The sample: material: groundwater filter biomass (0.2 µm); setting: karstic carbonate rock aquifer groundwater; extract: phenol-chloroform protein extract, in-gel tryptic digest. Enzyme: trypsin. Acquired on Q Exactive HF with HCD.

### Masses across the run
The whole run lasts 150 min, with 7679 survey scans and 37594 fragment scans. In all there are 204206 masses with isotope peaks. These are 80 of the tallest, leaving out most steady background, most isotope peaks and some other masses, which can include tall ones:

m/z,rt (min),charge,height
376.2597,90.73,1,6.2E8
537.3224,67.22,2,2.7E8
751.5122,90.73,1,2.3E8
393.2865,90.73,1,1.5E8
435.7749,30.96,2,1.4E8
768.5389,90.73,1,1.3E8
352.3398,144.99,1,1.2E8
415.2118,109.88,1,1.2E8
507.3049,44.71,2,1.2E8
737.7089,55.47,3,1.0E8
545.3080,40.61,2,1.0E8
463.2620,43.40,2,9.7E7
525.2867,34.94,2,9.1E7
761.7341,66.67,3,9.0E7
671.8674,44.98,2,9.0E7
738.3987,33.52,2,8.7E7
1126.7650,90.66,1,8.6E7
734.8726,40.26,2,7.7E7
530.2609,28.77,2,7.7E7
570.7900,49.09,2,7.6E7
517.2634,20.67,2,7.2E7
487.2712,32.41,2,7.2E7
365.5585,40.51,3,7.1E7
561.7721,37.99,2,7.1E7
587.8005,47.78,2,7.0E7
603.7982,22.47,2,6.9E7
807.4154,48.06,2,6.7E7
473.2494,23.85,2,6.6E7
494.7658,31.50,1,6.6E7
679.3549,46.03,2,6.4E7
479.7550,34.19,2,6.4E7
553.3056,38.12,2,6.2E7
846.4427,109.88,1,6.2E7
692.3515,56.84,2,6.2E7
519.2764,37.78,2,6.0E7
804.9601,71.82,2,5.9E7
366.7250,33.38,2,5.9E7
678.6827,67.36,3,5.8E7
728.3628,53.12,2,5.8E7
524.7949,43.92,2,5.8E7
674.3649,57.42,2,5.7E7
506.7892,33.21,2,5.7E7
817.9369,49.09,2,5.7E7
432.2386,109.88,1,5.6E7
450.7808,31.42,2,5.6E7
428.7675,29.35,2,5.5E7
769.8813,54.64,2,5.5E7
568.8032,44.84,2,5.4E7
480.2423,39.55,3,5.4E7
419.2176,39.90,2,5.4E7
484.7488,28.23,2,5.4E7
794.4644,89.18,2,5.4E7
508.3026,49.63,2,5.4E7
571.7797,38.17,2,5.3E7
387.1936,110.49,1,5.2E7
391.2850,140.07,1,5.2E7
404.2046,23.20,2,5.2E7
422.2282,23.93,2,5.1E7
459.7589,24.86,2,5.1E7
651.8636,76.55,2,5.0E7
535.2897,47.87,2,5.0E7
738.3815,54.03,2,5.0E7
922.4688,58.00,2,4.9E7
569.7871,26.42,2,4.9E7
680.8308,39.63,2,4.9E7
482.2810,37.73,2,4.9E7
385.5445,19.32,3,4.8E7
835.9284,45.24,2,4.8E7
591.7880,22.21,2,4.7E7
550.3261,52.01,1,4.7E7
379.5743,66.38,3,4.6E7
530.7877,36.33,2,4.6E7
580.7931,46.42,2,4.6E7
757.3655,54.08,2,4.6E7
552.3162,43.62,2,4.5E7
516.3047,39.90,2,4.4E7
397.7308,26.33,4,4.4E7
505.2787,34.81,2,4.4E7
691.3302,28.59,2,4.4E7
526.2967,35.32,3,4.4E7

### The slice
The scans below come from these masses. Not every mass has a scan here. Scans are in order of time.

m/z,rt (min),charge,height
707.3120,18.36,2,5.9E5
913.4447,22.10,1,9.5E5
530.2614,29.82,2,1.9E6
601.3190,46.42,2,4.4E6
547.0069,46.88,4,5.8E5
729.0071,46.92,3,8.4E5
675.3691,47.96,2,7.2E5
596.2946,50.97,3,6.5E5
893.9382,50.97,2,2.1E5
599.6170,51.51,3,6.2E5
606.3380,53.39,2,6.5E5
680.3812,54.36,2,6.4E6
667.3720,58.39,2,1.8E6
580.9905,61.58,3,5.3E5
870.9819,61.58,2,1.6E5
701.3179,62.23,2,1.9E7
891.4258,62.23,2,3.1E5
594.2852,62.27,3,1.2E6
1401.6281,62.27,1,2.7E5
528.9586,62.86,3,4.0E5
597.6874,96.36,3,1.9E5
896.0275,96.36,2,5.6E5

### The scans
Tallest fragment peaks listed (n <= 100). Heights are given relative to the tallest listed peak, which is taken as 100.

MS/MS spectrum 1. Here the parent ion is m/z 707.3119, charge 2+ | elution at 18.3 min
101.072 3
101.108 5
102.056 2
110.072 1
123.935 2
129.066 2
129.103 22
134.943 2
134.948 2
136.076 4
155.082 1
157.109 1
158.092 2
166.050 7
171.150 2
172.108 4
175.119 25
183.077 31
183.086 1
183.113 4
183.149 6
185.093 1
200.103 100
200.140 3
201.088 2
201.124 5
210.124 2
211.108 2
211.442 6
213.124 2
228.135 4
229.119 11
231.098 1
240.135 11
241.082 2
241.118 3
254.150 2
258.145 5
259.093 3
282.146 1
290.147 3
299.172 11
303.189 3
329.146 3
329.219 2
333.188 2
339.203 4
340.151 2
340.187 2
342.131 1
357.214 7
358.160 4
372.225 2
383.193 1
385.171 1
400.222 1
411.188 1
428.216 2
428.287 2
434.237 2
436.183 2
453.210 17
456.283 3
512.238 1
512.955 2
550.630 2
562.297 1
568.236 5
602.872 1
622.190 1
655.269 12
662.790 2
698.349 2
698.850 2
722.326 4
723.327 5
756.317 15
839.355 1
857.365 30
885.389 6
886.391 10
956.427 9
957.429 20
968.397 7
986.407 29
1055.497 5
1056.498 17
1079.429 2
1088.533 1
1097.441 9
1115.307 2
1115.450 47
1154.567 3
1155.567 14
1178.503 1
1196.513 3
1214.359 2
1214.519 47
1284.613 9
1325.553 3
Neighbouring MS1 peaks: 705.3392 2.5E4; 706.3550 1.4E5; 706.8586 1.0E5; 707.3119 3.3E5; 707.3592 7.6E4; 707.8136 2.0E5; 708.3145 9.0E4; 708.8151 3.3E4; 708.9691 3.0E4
Annotated peaks:
| m/z | ion |
|---|---|
| 101.072 | imm. Q |
| 102.056 | imm. E |
| 136.076 | imm. Y |
| 157.109 | y1-H2O |
| 158.092 | y1-NH3 |
| 172.108 | a2 |
| 175.119 | y1 |
| 183.077 | b2-NH3 |
| 200.103 | b2 |
| 200.140 | QV-CO internal |
| 201.124 | VE-CO internal |
| 211.108 | VE-H2O internal |
| 228.135 | QV internal |
| 229.119 | VE internal |
| 231.098 | ET internal |
| 241.082 | EE-H2O internal |
| 259.093 | EE internal |
| 282.146 | b3-NH3 |
| 290.147 | y2 |
| 299.172 | b3 |
| 340.151 | VEE-H2O internal |
| 358.160 | VEE internal |
| 400.222 | a4 |
| 411.188 | b4-NH3 |
| 428.216 | b4 |
| 436.183 | y3-NH3 |
| 453.210 | y3 |
| 568.236 | y4 |
| 655.269 | y5 |
| 662.790 | y11-H2O++ |
| 756.317 | y6 |
| 839.355 | y7-H2O |
| 857.365 | y7 |
| 968.397 | y8-H2O |
| 986.407 | y8 |
| 1097.441 | y9-H2O |
| 1115.450 | y9 |
| 1196.513 | y10-H2O |
| 1214.519 | y10 |
| 1325.553 | y11-NH3 |
Top candidate: AQVEETTSDYDR, 99%

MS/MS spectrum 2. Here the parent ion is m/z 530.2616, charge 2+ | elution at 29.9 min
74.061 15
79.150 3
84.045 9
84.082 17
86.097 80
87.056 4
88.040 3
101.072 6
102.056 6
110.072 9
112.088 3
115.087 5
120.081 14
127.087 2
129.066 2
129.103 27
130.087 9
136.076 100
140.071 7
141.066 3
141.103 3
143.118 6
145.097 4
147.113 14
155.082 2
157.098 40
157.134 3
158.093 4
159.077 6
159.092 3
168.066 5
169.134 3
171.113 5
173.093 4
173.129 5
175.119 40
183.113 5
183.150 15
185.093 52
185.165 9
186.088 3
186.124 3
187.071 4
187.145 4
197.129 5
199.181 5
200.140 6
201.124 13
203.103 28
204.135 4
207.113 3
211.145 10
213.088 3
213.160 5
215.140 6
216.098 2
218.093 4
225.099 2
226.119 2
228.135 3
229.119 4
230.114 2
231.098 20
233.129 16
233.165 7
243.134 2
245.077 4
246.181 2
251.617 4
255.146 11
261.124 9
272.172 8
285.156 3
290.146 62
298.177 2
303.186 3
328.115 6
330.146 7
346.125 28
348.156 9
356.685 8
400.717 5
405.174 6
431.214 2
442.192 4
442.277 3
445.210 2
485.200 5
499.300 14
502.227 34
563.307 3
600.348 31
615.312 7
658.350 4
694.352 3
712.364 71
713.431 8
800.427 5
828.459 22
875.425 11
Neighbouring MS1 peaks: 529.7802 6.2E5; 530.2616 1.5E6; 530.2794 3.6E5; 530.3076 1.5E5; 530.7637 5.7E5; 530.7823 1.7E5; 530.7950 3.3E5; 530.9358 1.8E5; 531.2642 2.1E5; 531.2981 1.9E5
Annotated peaks:
| m/z | ion |
|---|---|
| 86.097 | imm. L/I |
| 88.040 | imm. D |
| 112.088 | imm. R-NH3 |
| 136.076 | imm. Y |
| 157.098 | a2 |
| 158.093 | y1-NH3 |
| 175.119 | y1 |
| 183.150 | PL-CO internal |
| 185.093 | b2 |
| 211.145 | PL internal |
| 213.088 | PD internal |
| 233.129 | PY-CO internal |
| 251.617 | y4++ |
| 261.124 | PY internal |
| 290.146 | y2 |
| 328.115 | PDD internal |
| 330.146 | b3-H2O |
| 348.156 | b3 |
| 356.685 | y6++ |
| 405.174 | y3 |
| 445.210 | b4 |
| 485.200 | y4-NH3 |
| 502.227 | y4 |
| 615.312 | y5 |
| 694.352 | y6-H2O |
| 712.364 | y6 |
| 875.425 | y7 |
Top candidate: SPYPLPDDR, 99%
Likely interfering peptide: TEDITGGLPR/2 at m/z 529.78, with b2 231.098, y2 272.172, b3 346.125, y4 442.277, y5 499.300, y6 600.348, y7 713.431, y8 828.459

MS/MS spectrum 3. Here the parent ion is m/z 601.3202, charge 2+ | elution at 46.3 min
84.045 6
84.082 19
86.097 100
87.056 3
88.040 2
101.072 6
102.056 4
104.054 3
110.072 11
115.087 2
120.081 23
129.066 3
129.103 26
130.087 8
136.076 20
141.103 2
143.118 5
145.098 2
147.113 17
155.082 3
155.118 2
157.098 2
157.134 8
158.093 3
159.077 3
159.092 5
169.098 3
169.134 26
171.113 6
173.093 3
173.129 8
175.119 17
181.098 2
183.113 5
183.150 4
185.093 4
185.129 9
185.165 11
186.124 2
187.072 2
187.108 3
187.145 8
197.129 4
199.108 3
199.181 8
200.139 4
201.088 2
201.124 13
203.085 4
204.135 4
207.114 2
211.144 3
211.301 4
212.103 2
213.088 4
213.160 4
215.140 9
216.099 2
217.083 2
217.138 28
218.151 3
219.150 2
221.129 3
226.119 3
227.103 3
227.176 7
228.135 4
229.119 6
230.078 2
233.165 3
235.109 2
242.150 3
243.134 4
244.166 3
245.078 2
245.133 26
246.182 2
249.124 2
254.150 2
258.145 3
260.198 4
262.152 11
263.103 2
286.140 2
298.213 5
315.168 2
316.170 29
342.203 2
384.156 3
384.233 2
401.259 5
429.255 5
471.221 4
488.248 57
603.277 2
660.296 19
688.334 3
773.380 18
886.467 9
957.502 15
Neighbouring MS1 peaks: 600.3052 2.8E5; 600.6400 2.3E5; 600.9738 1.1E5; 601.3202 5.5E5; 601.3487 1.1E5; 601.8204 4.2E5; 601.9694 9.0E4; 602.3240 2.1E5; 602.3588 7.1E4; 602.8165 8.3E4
Annotated peaks:
| m/z | ion |
|---|---|
| 84.045 | imm. E-H2O |
| 86.097 | imm. L/I |
| 88.040 | imm. D |
| 102.056 | imm. E |
| 104.054 | imm. M |
| 143.118 | LG-CO internal |
| 157.134 | AL-CO internal |
| 158.093 | y1-NH3 |
| 171.113 | LG internal |
| 175.119 | y1 |
| 185.093 | DP-CO internal |
| 185.129 | AL internal |
| 199.108 | PE-CO internal |
| 199.181 | LL-CO internal |
| 203.085 | MA internal |
| 213.088 | DP internal |
| 217.083 | ES internal |
| 217.138 | a2 |
| 227.103 | PE internal |
| 227.176 | LL internal |
| 245.133 | b2 |
| 262.152 | y2 |
| 286.140 | LGD internal |
| 298.213 | ALL internal |
| 316.170 | b3 |
| 401.259 | a4 |
| 429.255 | b4 |
| 471.221 | y4-NH3 |
| 488.248 | y4 |
| 603.277 | y5 |
| 660.296 | y6 |
| 773.380 | y7 |
| 886.467 | y8 |
| 957.502 | y9 |
Top candidate: LMALLGDPESR, 99%

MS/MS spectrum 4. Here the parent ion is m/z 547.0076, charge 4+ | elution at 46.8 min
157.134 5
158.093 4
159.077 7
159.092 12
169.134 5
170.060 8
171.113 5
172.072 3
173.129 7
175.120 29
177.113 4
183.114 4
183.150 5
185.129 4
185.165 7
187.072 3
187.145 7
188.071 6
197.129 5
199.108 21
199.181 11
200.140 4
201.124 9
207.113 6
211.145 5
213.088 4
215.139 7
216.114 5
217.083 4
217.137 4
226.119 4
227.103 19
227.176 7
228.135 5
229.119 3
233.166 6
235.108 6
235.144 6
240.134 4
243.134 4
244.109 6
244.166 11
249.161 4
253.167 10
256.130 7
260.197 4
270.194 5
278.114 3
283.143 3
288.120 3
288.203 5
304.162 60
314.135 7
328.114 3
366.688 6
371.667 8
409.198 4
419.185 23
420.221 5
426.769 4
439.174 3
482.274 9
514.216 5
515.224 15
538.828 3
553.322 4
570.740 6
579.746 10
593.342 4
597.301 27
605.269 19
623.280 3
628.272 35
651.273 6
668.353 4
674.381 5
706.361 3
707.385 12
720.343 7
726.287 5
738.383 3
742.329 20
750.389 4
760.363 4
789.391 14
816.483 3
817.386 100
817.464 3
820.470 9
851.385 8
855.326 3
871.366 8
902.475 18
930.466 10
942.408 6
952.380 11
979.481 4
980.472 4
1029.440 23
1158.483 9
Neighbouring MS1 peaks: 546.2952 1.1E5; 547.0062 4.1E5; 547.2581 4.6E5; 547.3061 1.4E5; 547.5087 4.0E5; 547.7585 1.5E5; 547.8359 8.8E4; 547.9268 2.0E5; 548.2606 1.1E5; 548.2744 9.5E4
Annotated peaks:
| m/z | ion |
|---|---|
| 158.093 | y1-NH3 |
| 159.077 | SA internal |
| 159.092 | imm. W |
| 171.113 | GI internal |
| 175.120 | y1 |
| 183.150 | IP-CO internal |
| 199.108 | PE-CO internal |
| 211.145 | IP internal |
| 213.088 | PD internal |
| 217.083 | ES internal |
| 227.103 | PE internal |
| 253.167 | b2-NH3 |
| 270.194 | b2 |
| 288.120 | ESA internal |
| 304.162 | y2 |
| 314.135 | PES internal |
| 328.114 | PDD internal |
| 371.667 | y5++ |
| 409.198 | b7++ |
| 419.185 | y3 |
| 439.174 | HWD internal |
| 482.274 | b4 |
| 514.216 | PESAE internal |
| 515.224 | y8++ |
| 570.740 | y9-H2O++ |
| 579.746 | y9++ |
| 597.301 | b5 |
| 605.269 | y4 |
| 628.272 | y10++ |
| 651.273 | PESAEH internal |
| 742.329 | y5 |
| 760.363 | b6 |
| 789.391 | a7 |
| 817.386 | b7 |
| 871.366 | y6 |
| 902.475 | a8 |
| 930.466 | b8 |
| 942.408 | y7 |
| 1029.440 | y8 |
| 1158.483 | y9 |
Top candidate: IRPDDYGIPESAEHWDER, 99%

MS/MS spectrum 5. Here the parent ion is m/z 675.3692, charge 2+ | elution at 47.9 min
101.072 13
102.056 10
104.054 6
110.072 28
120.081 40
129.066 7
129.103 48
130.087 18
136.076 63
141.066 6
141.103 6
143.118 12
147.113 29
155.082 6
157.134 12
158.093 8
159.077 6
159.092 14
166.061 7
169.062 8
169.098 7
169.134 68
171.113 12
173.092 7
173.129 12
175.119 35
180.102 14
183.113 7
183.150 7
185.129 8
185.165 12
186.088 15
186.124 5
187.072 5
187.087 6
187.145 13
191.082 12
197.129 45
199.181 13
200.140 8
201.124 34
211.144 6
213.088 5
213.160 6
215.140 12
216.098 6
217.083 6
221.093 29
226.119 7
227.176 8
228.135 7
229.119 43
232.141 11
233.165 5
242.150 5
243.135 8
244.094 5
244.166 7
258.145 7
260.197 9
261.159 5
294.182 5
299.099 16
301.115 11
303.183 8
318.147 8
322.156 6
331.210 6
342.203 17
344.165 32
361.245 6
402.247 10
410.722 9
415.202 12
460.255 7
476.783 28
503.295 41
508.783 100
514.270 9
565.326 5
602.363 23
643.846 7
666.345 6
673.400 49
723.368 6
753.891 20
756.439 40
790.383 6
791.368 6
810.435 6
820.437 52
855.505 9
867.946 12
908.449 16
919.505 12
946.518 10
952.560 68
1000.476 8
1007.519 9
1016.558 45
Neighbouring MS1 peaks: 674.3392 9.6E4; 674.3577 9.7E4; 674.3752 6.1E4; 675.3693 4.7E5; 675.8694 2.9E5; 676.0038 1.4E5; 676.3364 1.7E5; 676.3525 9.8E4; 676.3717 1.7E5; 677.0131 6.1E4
Annotated peaks:
| m/z | ion |
|---|---|
| 104.054 | imm. M |
| 136.076 | imm. Y |
| 158.093 | y1-NH3 |
| 175.119 | y1 |
| 221.093 | b2 |
| 228.135 | AVG internal |
| 232.141 | y2 |
| 318.147 | VM(+15.99)A internal |
| 331.210 | y3 |
| 344.165 | PVM(+15.99) internal |
| 402.247 | y4 |
| 410.722 | y8++ |
| 415.202 | PVM(+15.99)A internal |
| 460.255 | y9++ |
| 476.783 | y10-CH4SO++ |
| 503.295 | y5 |
| 508.783 | y10++ |
| 514.270 | PVM(+15.99)AV internal |
| 565.326 | y11++ |
| 602.363 | y6 |
| 673.400 | y7 |
| 756.439 | y8-CH4SO |
| 820.437 | y8 |
| 855.505 | y9-CH4SO |
| 919.505 | y9 |
| 952.560 | y10-CH4SO |
| 1016.558 | y10 |
Top candidate: YGIPVM(+15.99)AVTAVGR, 99%

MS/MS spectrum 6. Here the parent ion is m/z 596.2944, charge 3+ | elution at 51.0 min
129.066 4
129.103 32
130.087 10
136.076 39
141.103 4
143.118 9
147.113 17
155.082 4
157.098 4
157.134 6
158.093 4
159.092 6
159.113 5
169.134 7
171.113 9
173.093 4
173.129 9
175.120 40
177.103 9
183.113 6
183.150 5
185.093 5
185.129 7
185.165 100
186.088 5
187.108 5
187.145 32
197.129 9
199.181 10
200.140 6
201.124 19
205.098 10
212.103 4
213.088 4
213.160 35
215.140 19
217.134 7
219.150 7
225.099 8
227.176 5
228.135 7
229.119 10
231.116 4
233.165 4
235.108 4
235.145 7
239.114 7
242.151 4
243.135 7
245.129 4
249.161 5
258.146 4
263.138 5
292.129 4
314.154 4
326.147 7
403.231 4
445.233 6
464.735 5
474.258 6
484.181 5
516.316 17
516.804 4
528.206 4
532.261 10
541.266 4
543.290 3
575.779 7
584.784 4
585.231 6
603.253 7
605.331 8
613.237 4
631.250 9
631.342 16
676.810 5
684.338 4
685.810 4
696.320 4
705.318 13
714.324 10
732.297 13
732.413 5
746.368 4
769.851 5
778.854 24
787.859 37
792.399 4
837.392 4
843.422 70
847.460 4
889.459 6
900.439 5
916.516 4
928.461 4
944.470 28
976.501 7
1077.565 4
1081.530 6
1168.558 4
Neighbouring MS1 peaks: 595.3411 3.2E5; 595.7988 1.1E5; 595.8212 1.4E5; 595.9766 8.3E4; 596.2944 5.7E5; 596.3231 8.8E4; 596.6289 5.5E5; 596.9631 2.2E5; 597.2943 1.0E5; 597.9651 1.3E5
Annotated peaks:
| m/z | ion |
|---|---|
| 158.093 | y1-NH3 |
| 175.120 | y1 |
| 177.103 | FG-CO internal |
| 185.093 | PD-CO internal |
| 185.165 | a2 |
| 199.181 | LL-CO internal |
| 201.124 | DL-CO internal |
| 205.098 | FG internal |
| 213.088 | PD internal |
| 213.160 | b2 |
| 225.099 | SH internal |
| 227.176 | LL internal |
| 229.119 | DL internal |
| 239.114 | HT internal |
| 292.129 | FGS internal |
| 326.147 | SHT internal |
| 403.231 | y3 |
| 516.316 | y4 |
| 532.261 | y9-H2O++ |
| 541.266 | y9++ |
| 575.779 | y10-H2O++ |
| 584.784 | y10++ |
| 631.342 | y5 |
| 676.810 | y12-H2O++ |
| 685.810 | y12++ |
| 705.318 | y13-H2O++ |
| 714.324 | y13++ |
| 746.368 | y6 |
| 778.854 | y14-H2O++ |
| 787.859 | y14++ |
| 837.392 | y15++ |
| 843.422 | y7 |
| 944.470 | y8 |
| 1081.530 | y9 |
| 1168.558 | y10 |
Top candidate: LVFGSDSHTPDDLLDR, 99%

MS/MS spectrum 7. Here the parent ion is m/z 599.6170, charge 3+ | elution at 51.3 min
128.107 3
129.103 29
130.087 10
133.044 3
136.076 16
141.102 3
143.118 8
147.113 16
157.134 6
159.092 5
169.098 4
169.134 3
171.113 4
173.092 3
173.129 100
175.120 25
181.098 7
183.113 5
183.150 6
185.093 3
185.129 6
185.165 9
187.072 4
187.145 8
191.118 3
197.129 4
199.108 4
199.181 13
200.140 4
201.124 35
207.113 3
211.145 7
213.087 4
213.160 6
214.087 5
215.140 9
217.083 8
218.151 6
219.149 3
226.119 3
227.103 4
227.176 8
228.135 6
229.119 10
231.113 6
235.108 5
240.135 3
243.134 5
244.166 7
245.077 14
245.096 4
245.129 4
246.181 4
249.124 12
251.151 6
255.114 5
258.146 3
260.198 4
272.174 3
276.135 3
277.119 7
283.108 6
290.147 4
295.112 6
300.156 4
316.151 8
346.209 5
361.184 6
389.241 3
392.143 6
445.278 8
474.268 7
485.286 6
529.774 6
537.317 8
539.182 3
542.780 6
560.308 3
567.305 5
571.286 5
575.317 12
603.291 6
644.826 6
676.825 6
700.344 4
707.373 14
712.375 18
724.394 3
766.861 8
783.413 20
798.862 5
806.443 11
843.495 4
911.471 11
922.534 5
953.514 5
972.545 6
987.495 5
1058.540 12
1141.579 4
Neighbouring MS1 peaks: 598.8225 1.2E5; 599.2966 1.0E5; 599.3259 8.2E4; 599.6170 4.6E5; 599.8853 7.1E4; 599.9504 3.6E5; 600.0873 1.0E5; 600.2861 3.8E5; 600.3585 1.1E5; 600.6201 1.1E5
Annotated peaks:
| m/z | ion |
|---|---|
| 173.129 | a2 |
| 175.120 | y1 |
| 181.098 | y3++ |
| 183.113 | b2-H2O |
| 201.124 | b2 |
| 290.147 | y2 |
| 300.156 | LAD internal |
| 316.151 | b3 |
| 361.184 | y3 |
| 474.268 | y4 |
| 529.774 | y9++ |
| 539.182 | DEFM(+15.99) internal |
| 575.317 | y5 |
| 603.291 | y10++ |
| 644.826 | y11-CH4SO++ |
| 676.825 | y11++ |
| 712.375 | y6 |
| 766.861 | y13-CH4SO++ |
| 783.413 | y7 |
| 798.862 | y13++ |
| 911.471 | y8 |
| 1058.540 | y9 |
| 1141.579 | y10-CH4SO |
Top candidate: SLDEFM(+15.99)FQAHTLADR, 99%

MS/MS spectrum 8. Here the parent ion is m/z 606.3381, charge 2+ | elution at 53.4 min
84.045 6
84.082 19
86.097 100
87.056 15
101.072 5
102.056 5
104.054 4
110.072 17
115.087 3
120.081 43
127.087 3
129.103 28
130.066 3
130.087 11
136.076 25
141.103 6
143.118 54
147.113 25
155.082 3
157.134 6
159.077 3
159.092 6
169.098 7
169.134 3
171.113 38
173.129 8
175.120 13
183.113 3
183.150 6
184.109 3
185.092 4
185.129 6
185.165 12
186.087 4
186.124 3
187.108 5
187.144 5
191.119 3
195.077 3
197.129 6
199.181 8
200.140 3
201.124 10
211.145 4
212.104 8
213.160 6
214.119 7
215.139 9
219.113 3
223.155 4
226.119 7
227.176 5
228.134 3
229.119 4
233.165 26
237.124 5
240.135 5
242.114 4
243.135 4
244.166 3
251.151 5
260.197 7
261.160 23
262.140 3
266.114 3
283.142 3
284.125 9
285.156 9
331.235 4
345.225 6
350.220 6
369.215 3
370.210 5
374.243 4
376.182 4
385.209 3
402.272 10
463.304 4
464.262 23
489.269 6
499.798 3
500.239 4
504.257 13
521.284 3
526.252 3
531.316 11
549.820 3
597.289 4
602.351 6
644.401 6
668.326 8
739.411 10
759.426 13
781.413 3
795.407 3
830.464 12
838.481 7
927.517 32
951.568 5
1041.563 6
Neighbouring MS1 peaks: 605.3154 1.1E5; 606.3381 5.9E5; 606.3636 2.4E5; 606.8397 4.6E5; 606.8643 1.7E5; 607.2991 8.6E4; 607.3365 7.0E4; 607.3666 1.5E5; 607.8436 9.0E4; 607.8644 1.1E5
Annotated peaks:
| m/z | ion |
|---|---|
| 84.045 | imm. E-H2O |
| 84.082 | imm. K-NH3 |
| 86.097 | imm. L/I |
| 87.056 | imm. N |
| 102.056 | imm. E |
| 129.103 | y1-H2O |
| 130.087 | y1-NH3 |
| 143.118 | a2 |
| 147.113 | y1 |
| 171.113 | b2 |
| 260.197 | y2 |
| 283.142 | NPA internal |
| 284.125 | PAD internal |
| 285.156 | b3 |
| 331.235 | y3 |
| 385.209 | IEAA internal |
| 402.272 | y4 |
| 464.262 | y9++ |
| 521.284 | y10++ |
| 526.252 | PADIE internal |
| 531.316 | y5 |
| 597.289 | PADIEA internal |
| 644.401 | y6 |
| 759.426 | y7 |
| 830.464 | y8 |
| 927.517 | y9 |
| 1041.563 | y10 |
Top candidate: AVNPADIEAALK, 99%

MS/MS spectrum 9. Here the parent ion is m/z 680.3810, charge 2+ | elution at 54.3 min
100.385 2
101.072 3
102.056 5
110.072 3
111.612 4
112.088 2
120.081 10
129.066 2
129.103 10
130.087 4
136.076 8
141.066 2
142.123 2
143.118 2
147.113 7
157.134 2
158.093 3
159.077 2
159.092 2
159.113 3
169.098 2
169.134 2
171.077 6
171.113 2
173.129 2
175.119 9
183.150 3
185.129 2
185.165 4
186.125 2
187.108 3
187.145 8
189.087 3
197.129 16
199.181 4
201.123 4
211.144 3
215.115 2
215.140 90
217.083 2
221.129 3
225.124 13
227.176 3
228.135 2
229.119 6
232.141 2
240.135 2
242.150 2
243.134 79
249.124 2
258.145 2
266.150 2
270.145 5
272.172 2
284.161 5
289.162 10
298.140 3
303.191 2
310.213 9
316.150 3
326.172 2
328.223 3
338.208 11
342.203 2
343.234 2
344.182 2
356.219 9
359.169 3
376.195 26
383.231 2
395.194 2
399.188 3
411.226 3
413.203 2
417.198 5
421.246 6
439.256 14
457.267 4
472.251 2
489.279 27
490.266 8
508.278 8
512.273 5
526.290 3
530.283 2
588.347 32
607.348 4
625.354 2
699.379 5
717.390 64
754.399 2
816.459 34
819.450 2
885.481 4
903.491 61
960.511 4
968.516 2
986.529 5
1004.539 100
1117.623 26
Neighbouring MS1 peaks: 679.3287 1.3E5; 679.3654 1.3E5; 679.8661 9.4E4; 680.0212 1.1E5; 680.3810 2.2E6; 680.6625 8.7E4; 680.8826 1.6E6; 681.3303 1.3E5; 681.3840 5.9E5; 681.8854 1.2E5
Annotated peaks:
| m/z | ion |
|---|---|
| 102.056 | a1 |
| 112.088 | imm. R-NH3 |
| 158.093 | y1-NH3 |
| 159.113 | SV-CO internal |
| 169.098 | SV-H2O internal |
| 171.077 | TS-H2O internal |
| 173.129 | LS-CO internal |
| 175.119 | y1 |
| 187.108 | SV internal |
| 189.087 | TS internal |
| 199.181 | LI-CO internal |
| 201.123 | LS internal |
| 215.115 | y2-NH3 |
| 215.140 | a2 |
| 225.124 | b2-H2O |
| 227.176 | LI internal |
| 229.119 | VE internal |
| 232.141 | y2 |
| 240.135 | LSG-H2O internal |
| 243.134 | b2 |
| 258.145 | LSG internal |
| 289.162 | y3 |
| 298.140 | SVE-H2O internal |
| 316.150 | SVE internal |
| 328.223 | a3 |
| 338.208 | b3-H2O |
| 342.203 | EVL internal |
| 356.219 | b3 |
| 359.169 | y4-NH3 |
| 376.195 | y4 |
| 417.198 | TSVE internal |
| 439.256 | b4-H2O |
| 457.267 | b4 |
| 472.251 | y5-NH3 |
| 489.279 | y5 |
| 526.290 | b5-H2O |
| 588.347 | y6 |
| 607.348 | y12-NH3++ |
| 625.354 | b6-H2O |
| 699.379 | y7-H2O |
| 717.390 | y7 |
| 754.399 | b7-H2O |
| 816.459 | y8 |
| 885.481 | y9-H2O |
| 903.491 | y9 |
| 986.529 | y10-H2O |
| 1004.539 | y10 |
| 1117.623 | y11 |
Top candidate: ELITSVEVLSGGR, 99%

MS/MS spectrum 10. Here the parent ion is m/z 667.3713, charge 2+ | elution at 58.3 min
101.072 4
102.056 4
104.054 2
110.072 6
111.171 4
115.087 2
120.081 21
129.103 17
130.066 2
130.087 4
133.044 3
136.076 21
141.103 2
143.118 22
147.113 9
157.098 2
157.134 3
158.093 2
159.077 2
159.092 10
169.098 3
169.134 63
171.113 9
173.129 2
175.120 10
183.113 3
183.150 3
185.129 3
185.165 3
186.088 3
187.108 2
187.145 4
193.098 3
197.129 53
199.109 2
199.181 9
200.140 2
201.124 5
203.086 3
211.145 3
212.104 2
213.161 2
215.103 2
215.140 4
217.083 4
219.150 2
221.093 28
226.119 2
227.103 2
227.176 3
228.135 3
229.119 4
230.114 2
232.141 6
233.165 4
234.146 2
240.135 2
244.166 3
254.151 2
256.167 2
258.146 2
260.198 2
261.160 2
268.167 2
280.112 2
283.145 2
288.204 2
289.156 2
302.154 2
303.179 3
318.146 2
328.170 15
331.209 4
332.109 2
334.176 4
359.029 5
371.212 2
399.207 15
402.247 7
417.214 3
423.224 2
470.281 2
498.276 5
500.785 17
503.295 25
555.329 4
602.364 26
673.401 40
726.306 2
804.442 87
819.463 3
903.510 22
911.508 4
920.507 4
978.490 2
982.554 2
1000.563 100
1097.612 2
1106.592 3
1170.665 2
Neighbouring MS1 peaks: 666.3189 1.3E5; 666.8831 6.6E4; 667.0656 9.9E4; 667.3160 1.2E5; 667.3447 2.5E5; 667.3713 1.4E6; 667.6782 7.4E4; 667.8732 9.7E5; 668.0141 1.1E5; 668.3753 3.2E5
Against scan 5, the neutral mass is about 16.00 Da lighter. Recurring here: scan 5's b2, y1, y2, y3, y4, y5, y6 and y7. Shifted by that mass, divided by the ion's charge: that scan's y8 to 804.442, y9 to 903.510, y10 to 1000.563, y10++ to 500.785.
Annotated peaks:
| m/z | ion |
|---|---|
| 104.054 | imm. M |
| 129.103 | VG-CO internal |
| 136.076 | imm. Y |
| 143.118 | GI-CO internal |
| 157.098 | VG internal |
| 158.093 | y1-NH3 |
| 169.134 | PV-CO internal |
| 171.113 | GI internal |
| 173.129 | VT-CO internal |
| 175.120 | y1 |
| 183.113 | VT-H2O internal |
| 183.150 | IP-CO internal |
| 193.098 | a2 |
| 197.129 | PV internal |
| 201.124 | VT internal |
| 203.086 | MA internal |
| 211.145 | IP internal |
| 221.093 | b2 |
| 228.135 | AVG internal |
| 232.141 | y2 |
| 268.167 | GIP internal |
| 302.154 | VMA internal |
| 328.170 | PVM internal |
| 331.209 | y3 |
| 334.176 | b3 |
| 399.207 | PVMA internal |
| 402.247 | y4 |
| 498.276 | PVMAV internal |
| 500.785 | y10++ |
| 503.295 | y5 |
| 602.364 | y6 |
| 673.401 | y7 |
| 804.442 | y8 |
| 903.510 | y9 |
| 982.554 | y10-H2O |
| 1000.563 | y10 |
| 1170.665 | y12 |
Top candidate: YGIPVMAVTAVGR, 99%

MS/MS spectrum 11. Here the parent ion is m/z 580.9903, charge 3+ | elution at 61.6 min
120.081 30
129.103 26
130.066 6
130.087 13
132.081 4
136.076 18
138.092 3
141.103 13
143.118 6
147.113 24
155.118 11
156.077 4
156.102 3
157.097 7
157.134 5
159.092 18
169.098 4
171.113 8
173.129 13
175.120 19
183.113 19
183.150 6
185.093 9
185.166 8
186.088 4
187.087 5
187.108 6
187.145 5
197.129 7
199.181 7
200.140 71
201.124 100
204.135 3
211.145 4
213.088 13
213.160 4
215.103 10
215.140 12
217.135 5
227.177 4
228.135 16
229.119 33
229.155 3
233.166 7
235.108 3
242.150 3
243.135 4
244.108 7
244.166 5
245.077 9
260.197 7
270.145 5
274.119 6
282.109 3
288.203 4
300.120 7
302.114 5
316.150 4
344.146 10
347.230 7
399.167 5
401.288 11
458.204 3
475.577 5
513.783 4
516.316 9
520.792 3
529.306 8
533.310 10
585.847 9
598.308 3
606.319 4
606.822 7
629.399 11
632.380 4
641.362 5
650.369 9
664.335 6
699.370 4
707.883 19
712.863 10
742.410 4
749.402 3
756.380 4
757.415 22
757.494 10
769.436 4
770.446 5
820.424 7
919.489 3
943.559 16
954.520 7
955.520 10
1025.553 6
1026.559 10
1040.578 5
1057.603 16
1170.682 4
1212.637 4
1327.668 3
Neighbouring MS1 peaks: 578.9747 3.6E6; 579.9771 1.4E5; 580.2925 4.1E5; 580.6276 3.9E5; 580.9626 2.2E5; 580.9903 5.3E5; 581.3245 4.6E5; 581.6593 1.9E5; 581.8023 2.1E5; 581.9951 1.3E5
Annotated peaks:
| m/z | ion |
|---|---|
| 175.120 | y1 |
| 200.140 | a2 |
| 228.135 | b2 |
| 288.203 | y2 |
| 344.146 | VDE internal |
| 401.288 | y3 |
| 516.316 | y4 |
| 520.792 | y9-NH3++ |
| 529.306 | y9++ |
| 585.847 | y10++ |
| 629.399 | y5 |
| 641.362 | y11-H2O++ |
| 650.369 | y11++ |
| 699.370 | y12-NH3++ |
| 707.883 | y12++ |
| 757.415 | y13++ |
| 757.494 | y6 |
| 943.559 | y8 |
| 1040.578 | y9-NH3 |
| 1057.603 | y9 |
| 1170.682 | y10 |
Top candidate: NIVDELNGEKIDIIR, 99%

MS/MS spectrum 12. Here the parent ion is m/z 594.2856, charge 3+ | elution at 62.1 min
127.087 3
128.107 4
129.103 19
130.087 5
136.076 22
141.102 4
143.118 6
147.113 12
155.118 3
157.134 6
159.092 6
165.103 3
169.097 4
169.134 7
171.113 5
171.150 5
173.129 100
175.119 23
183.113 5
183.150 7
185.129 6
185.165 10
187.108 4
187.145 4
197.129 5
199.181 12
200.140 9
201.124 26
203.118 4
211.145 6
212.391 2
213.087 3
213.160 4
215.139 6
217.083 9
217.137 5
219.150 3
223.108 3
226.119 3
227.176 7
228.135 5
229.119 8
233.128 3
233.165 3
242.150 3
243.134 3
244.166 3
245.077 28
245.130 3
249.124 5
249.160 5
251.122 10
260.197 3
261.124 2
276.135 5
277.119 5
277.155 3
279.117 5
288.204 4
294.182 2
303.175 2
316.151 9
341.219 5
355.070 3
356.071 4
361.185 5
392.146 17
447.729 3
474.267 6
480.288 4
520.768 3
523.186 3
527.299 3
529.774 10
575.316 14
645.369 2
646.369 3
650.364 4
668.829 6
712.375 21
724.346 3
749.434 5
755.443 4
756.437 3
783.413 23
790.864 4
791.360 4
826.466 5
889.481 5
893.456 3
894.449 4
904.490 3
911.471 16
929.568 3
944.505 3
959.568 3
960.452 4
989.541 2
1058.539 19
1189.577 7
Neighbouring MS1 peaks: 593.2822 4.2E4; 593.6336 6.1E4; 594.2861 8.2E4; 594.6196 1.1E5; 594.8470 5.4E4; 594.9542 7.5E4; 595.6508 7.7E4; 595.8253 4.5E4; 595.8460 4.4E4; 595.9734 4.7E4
Relative to scan 7, the neutral mass is about 15.99 Da lighter. Shared peaks include that scan's y3, y4, y5, y6, y7, y8, y9 and y9++. Shifted by that mass, divided by the ion's charge: scan 7's y11++ to 668.829, y13++ to 790.864.
Annotated peaks:
| m/z | ion |
|---|---|
| 157.134 | LA-CO internal |
| 173.129 | a2 |
| 175.119 | y1 |
| 183.113 | b2-H2O |
| 185.129 | LA internal |
| 187.145 | TL-CO internal |
| 197.129 | TL-H2O internal |
| 201.124 | b2 |
| 215.139 | TL internal |
| 217.083 | DE-CO internal |
| 229.119 | LD internal |
| 245.077 | DE internal |
| 249.124 | EF-CO internal |
| 251.122 | FM-CO internal |
| 276.135 | FQ internal |
| 277.119 | EF internal |
| 279.117 | FM internal |
| 316.151 | b3 |
| 361.185 | y3 |
| 392.146 | DEF internal |
| 447.729 | y8-NH3++ |
| 474.267 | y4 |
| 520.768 | y9-H2O++ |
| 523.186 | DEFM internal |
| 529.774 | y9++ |
| 575.316 | y5 |
| 668.829 | y11++ |
| 712.375 | y6 |
| 724.346 | y12-H2O++ |
| 783.413 | y7 |
| 790.864 | y13++ |
| 791.360 | y13++ isotope |
| 893.456 | y8-H2O |
| 894.449 | y8-NH3 |
| 911.471 | y8 |
| 1058.539 | y9 |
| 1189.577 | y10 |
Top candidate: SLDEFMFQAHTLADR, 99%

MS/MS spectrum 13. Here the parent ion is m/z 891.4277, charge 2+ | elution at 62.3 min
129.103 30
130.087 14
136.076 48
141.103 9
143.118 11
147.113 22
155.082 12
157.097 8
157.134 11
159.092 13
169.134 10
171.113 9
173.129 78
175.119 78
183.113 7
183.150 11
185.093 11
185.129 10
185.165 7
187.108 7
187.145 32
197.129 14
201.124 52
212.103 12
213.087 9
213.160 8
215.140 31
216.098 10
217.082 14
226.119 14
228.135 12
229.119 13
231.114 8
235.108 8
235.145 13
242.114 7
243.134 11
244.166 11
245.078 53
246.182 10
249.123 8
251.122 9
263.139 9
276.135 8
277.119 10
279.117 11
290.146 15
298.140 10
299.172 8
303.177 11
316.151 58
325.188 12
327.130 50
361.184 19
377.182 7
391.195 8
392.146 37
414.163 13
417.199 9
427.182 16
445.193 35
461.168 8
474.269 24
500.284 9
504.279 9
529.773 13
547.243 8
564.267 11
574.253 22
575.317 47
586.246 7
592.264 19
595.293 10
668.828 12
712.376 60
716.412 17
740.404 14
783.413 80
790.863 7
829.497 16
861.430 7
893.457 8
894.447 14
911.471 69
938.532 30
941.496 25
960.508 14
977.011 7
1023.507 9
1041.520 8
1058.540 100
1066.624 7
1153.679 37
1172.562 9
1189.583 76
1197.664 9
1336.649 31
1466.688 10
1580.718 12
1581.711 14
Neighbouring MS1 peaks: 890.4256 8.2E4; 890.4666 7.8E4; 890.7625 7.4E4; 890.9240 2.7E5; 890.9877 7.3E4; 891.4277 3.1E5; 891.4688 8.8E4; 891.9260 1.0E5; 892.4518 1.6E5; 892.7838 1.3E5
Annotated peaks:
| m/z | ion |
|---|---|
| 157.134 | LA-CO internal |
| 173.129 | a2 |
| 175.119 | y1 |
| 183.113 | b2-H2O |
| 185.129 | LA internal |
| 187.145 | TL-CO internal |
| 197.129 | TL-H2O internal |
| 201.124 | b2 |
| 215.140 | TL internal |
| 217.082 | DE-CO internal |
| 229.119 | LD internal |
| 245.078 | DE internal |
| 249.123 | EF-CO internal |
| 251.122 | FM-CO internal |
| 276.135 | FQ internal |
| 277.119 | EF internal |
| 279.117 | FM internal |
| 290.146 | y2 |
| 298.140 | b3-H2O |
| 316.151 | b3 |
| 361.184 | y3 |
| 392.146 | DEF internal |
| 417.199 | a4 |
| 427.182 | b4-H2O |
| 445.193 | b4 |
| 474.269 | y4 |
| 529.773 | y9++ |
| 564.267 | a5 |
| 574.253 | b5-H2O |
| 575.317 | y5 |
| 592.264 | b5 |
| 595.293 | y10++ |
| 668.828 | y11++ |
| 712.376 | y6 |
| 783.413 | y7 |
| 790.863 | y13++ |
| 893.457 | y8-H2O |
| 894.447 | y8-NH3 |
| 911.471 | y8 |
| 1041.520 | y9-NH3 |
| 1058.540 | y9 |
| 1172.562 | y10-NH3 |
| 1189.583 | y10 |
| 1336.649 | y11 |
| 1580.718 | y13 |
| 1581.711 | y13 isotope |
Top candidate: SLDEFMFQAHTLADR at M+1, 99%

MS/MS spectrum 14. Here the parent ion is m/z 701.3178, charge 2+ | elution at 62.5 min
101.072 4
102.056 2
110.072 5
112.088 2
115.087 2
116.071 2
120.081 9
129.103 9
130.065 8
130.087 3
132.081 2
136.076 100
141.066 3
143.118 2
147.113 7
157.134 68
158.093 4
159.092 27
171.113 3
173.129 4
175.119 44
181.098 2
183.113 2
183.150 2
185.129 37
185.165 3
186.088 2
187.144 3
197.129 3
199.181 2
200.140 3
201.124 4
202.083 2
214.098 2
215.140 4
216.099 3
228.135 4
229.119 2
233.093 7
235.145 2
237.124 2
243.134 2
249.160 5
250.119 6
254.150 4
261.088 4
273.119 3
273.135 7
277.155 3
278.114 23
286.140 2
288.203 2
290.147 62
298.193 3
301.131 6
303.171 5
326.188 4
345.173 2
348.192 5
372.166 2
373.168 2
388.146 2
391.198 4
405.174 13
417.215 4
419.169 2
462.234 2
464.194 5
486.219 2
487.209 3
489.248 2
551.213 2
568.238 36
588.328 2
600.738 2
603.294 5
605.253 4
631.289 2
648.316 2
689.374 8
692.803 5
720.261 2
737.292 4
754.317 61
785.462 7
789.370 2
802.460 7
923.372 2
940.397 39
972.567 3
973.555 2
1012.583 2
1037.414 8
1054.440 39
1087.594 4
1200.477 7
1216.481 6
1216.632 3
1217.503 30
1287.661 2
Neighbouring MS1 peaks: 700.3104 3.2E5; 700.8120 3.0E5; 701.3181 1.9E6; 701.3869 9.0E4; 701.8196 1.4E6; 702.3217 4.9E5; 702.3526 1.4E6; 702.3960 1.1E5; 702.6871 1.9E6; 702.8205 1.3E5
Annotated peaks:
| m/z | ion |
|---|---|
| 112.088 | imm. R-NH3 |
| 136.076 | imm. Y |
| 157.134 | a2 |
| 158.093 | y1-NH3 |
| 159.092 | imm. W |
| 175.119 | y1 |
| 185.129 | b2 |
| 249.160 | LY-CO internal |
| 250.119 | YN-CO internal |
| 273.119 | y2-NH3 |
| 273.135 | NW-CO internal |
| 277.155 | LY internal |
| 278.114 | YN internal |
| 290.147 | y2 |
| 301.131 | NW internal |
| 345.173 | WW-CO internal |
| 348.192 | b3 |
| 373.168 | WW internal |
| 388.146 | y3-NH3 |
| 391.198 | LYN internal |
| 405.174 | y3 |
| 462.234 | b4 |
| 464.194 | YNW internal |
| 487.209 | NWW internal |
| 551.213 | y4-NH3 |
| 568.238 | y4 |
| 600.738 | y8-NH3++ |
| 631.289 | b5-NH3 |
| 648.316 | b5 |
| 692.803 | precursor-NH3++ |
| 737.292 | y5-NH3 |
| 754.317 | y5 |
| 923.372 | y6-NH3 |
| 940.397 | y6 |
| 1037.414 | y7-NH3 |
| 1054.440 | y7 |
| 1200.477 | y8-NH3 |
| 1217.503 | y8 |
Top candidate: ALYNWWYDDR, 99%

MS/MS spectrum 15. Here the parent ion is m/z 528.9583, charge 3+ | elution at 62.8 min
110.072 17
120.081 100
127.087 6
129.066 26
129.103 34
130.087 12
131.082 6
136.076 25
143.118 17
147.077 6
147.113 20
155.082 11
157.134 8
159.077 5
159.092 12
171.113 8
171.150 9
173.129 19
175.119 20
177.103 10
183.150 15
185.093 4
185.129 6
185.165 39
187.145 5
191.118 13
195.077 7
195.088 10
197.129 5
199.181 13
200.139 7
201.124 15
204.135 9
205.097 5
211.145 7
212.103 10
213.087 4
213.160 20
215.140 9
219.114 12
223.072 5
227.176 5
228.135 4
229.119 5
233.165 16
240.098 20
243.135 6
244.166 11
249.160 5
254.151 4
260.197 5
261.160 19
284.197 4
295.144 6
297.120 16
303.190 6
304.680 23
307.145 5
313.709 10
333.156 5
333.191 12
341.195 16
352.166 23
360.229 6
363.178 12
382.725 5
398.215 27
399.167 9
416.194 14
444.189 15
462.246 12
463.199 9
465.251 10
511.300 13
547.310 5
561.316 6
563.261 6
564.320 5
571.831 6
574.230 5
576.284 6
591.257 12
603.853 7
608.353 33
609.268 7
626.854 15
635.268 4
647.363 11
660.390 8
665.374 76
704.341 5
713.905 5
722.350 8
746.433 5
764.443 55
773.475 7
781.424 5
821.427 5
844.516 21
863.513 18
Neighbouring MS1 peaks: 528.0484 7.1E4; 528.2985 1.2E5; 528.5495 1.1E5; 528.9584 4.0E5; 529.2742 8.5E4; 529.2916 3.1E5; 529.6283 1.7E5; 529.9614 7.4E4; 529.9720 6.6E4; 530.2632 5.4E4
Annotated peaks:
| m/z | ion |
|---|---|
| 110.072 | imm. H |
| 120.081 | imm. F |
| 127.087 | GP-CO internal |
| 129.103 | y1-H2O |
| 130.087 | y1-NH3 |
| 143.118 | IG-CO internal |
| 147.113 | y1 |
| 155.082 | GP internal |
| 171.113 | IG internal |
| 177.103 | GF-CO internal |
| 183.150 | PI-CO internal |
| 185.165 | LV-CO internal |
| 195.088 | GH internal |
| 204.135 | y2 |
| 205.097 | GF internal |
| 211.145 | PI internal |
| 213.160 | LV internal |
| 233.165 | FL-CO internal |
| 240.098 | b2-H2O |
| 254.151 | VGP internal |
| 261.160 | FL internal |
| 295.144 | FF internal |
| 297.120 | b3-H2O |
| 304.680 | y6++ |
| 333.156 | QGF internal |
| 333.191 | y7++ |
| 341.195 | y3 |
| 352.166 | GFF internal |
| 360.229 | FLV internal |
| 382.725 | y8++ |
| 398.215 | y4 |
| 444.189 | b4-H2O |
| 462.246 | PIGHG internal |
| 465.251 | GFFL internal |
| 511.300 | y5 |
| 591.257 | b5-H2O |
| 608.353 | y6 |
| 609.268 | b5 |
| 665.374 | y7 |
| 704.341 | b6-H2O |
| 722.350 | b6 |
| 764.443 | y8 |
| 821.427 | b7 |
| 863.513 | y9 |
Top candidate: EQGFFLVVGPIGHGK, 99%

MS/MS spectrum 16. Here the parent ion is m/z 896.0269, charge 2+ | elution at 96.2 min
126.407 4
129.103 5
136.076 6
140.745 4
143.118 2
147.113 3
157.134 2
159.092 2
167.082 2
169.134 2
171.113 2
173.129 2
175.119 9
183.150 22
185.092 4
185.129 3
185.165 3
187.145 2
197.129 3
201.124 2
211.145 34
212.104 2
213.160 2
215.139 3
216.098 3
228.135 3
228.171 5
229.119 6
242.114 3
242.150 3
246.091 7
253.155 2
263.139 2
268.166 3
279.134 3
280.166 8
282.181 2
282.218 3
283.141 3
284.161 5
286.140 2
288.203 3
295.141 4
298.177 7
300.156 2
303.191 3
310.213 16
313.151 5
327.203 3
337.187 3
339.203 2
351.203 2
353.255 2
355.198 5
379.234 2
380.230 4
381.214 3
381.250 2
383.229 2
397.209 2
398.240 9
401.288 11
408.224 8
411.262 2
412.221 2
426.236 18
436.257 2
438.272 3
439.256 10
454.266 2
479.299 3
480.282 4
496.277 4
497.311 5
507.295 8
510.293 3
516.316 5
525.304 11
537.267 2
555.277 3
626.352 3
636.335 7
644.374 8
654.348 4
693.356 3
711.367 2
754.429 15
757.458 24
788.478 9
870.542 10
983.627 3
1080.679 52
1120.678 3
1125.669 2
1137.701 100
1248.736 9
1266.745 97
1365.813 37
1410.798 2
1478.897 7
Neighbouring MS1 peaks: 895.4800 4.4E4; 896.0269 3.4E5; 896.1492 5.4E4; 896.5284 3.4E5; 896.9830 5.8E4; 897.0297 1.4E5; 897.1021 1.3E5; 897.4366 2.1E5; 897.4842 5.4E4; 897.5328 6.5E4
Annotated peaks:
| m/z | ion |
|---|---|
| 167.082 | SP-H2O internal |
| 175.119 | y1 |
| 183.150 | PL-CO internal |
| 185.092 | SP internal |
| 185.165 | LV-CO internal |
| 201.124 | VE-CO internal |
| 211.145 | PL internal |
| 213.160 | LV internal |
| 216.098 | b3 |
| 229.119 | VE internal |
| 242.114 | GSP internal |
| 242.150 | LQ internal |
| 268.166 | GPL internal |
| 280.166 | SPL-H2O internal |
| 286.140 | VEG internal |
| 288.203 | y2 |
| 295.141 | b4-H2O |
| 298.177 | SPL internal |
| 310.213 | PLV internal |
| 313.151 | b4 |
| 355.198 | GSPL internal |
| 381.250 | GPLI internal |
| 397.209 | EGPL internal |
| 398.240 | a5 |
| 401.288 | y3 |
| 408.224 | b5-H2O |
| 426.236 | b5 |
| 439.256 | PLVE internal |
| 496.277 | PLVEG internal |
| 497.311 | a6 |
| 507.295 | b6-H2O |
| 516.316 | y4 |
| 525.304 | b6 |
| 626.352 | a7 |
| 636.335 | b7-H2O |
| 644.374 | y5 |
| 654.348 | b7 |
| 693.356 | b8-H2O |
| 711.367 | b8 |
| 757.458 | y6 |
| 788.478 | y14++ |
| 870.542 | y7 |
| 983.627 | y8 |
| 1080.679 | y9 |
| 1120.678 | y10-NH3 |
| 1137.701 | y10 |
| 1248.736 | y11-H2O |
| 1266.745 | y11 |
| 1365.813 | y12 |
| 1478.897 | y13 |
Top candidate: AGSPLVEGPLILQDILR, 99%

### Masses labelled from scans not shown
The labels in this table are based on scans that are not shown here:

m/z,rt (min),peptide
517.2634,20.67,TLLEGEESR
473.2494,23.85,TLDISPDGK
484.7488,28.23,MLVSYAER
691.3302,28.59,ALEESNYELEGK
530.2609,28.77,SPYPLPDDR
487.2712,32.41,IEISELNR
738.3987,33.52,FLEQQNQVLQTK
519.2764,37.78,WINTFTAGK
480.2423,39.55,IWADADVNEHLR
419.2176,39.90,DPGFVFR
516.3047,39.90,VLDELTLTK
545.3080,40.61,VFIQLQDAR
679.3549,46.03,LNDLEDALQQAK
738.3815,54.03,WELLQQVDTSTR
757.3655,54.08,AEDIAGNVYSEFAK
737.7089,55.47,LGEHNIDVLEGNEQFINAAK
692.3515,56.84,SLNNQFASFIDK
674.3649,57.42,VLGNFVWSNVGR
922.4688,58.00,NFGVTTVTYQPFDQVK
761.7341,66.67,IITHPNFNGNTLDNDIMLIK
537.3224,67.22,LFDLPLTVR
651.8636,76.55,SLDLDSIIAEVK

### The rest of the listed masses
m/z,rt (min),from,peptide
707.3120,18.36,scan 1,AQVEETTSDYDR
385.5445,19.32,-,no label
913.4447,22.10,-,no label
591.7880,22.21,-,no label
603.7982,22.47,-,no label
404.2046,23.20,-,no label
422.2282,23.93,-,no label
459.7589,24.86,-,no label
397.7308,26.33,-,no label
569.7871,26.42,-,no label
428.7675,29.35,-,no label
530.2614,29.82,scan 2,SPYPLPDDR
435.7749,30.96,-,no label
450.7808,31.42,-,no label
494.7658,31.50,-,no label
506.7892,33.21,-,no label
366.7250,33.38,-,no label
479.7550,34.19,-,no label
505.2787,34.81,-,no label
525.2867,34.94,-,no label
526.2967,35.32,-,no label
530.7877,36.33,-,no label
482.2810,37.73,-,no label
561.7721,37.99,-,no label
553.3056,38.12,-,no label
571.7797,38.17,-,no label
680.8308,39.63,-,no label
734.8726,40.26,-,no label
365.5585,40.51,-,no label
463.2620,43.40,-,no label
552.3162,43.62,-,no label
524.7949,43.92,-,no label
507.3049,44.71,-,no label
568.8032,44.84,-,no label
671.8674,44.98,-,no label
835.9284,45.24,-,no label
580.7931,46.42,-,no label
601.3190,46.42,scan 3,LMALLGDPESR
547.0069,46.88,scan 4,IRPDDYGIPESAEHWDER
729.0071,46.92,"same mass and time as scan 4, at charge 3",IRPDDYGIPESAEHWDER
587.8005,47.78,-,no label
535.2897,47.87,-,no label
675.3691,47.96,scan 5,YGIPVM(+15.99)AVTAVGR
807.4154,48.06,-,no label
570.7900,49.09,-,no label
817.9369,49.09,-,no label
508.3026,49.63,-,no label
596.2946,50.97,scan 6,LVFGSDSHTPDDLLDR
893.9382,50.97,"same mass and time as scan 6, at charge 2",LVFGSDSHTPDDLLDR
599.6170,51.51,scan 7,SLDEFM(+15.99)FQAHTLADR
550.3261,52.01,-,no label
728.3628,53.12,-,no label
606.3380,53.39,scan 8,AVNPADIEAALK
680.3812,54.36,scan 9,ELITSVEVLSGGR
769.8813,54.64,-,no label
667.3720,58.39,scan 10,YGIPVMAVTAVGR
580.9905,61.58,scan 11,NIVDELNGEKIDIIR
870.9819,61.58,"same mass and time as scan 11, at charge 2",NIVDELNGEKIDIIR
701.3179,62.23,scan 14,ALYNWWYDDR
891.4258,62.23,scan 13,SLDEFMFQAHTLADR at M+1
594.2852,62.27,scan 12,SLDEFMFQAHTLADR
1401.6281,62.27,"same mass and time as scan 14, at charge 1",ALYNWWYDDR
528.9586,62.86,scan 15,EQGFFLVVGPIGHGK
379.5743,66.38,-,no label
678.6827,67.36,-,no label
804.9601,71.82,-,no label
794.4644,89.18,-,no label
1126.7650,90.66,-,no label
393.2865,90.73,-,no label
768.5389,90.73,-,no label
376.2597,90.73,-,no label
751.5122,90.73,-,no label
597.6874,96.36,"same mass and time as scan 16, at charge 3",AGSPLVEGPLILQDILR
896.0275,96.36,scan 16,AGSPLVEGPLILQDILR
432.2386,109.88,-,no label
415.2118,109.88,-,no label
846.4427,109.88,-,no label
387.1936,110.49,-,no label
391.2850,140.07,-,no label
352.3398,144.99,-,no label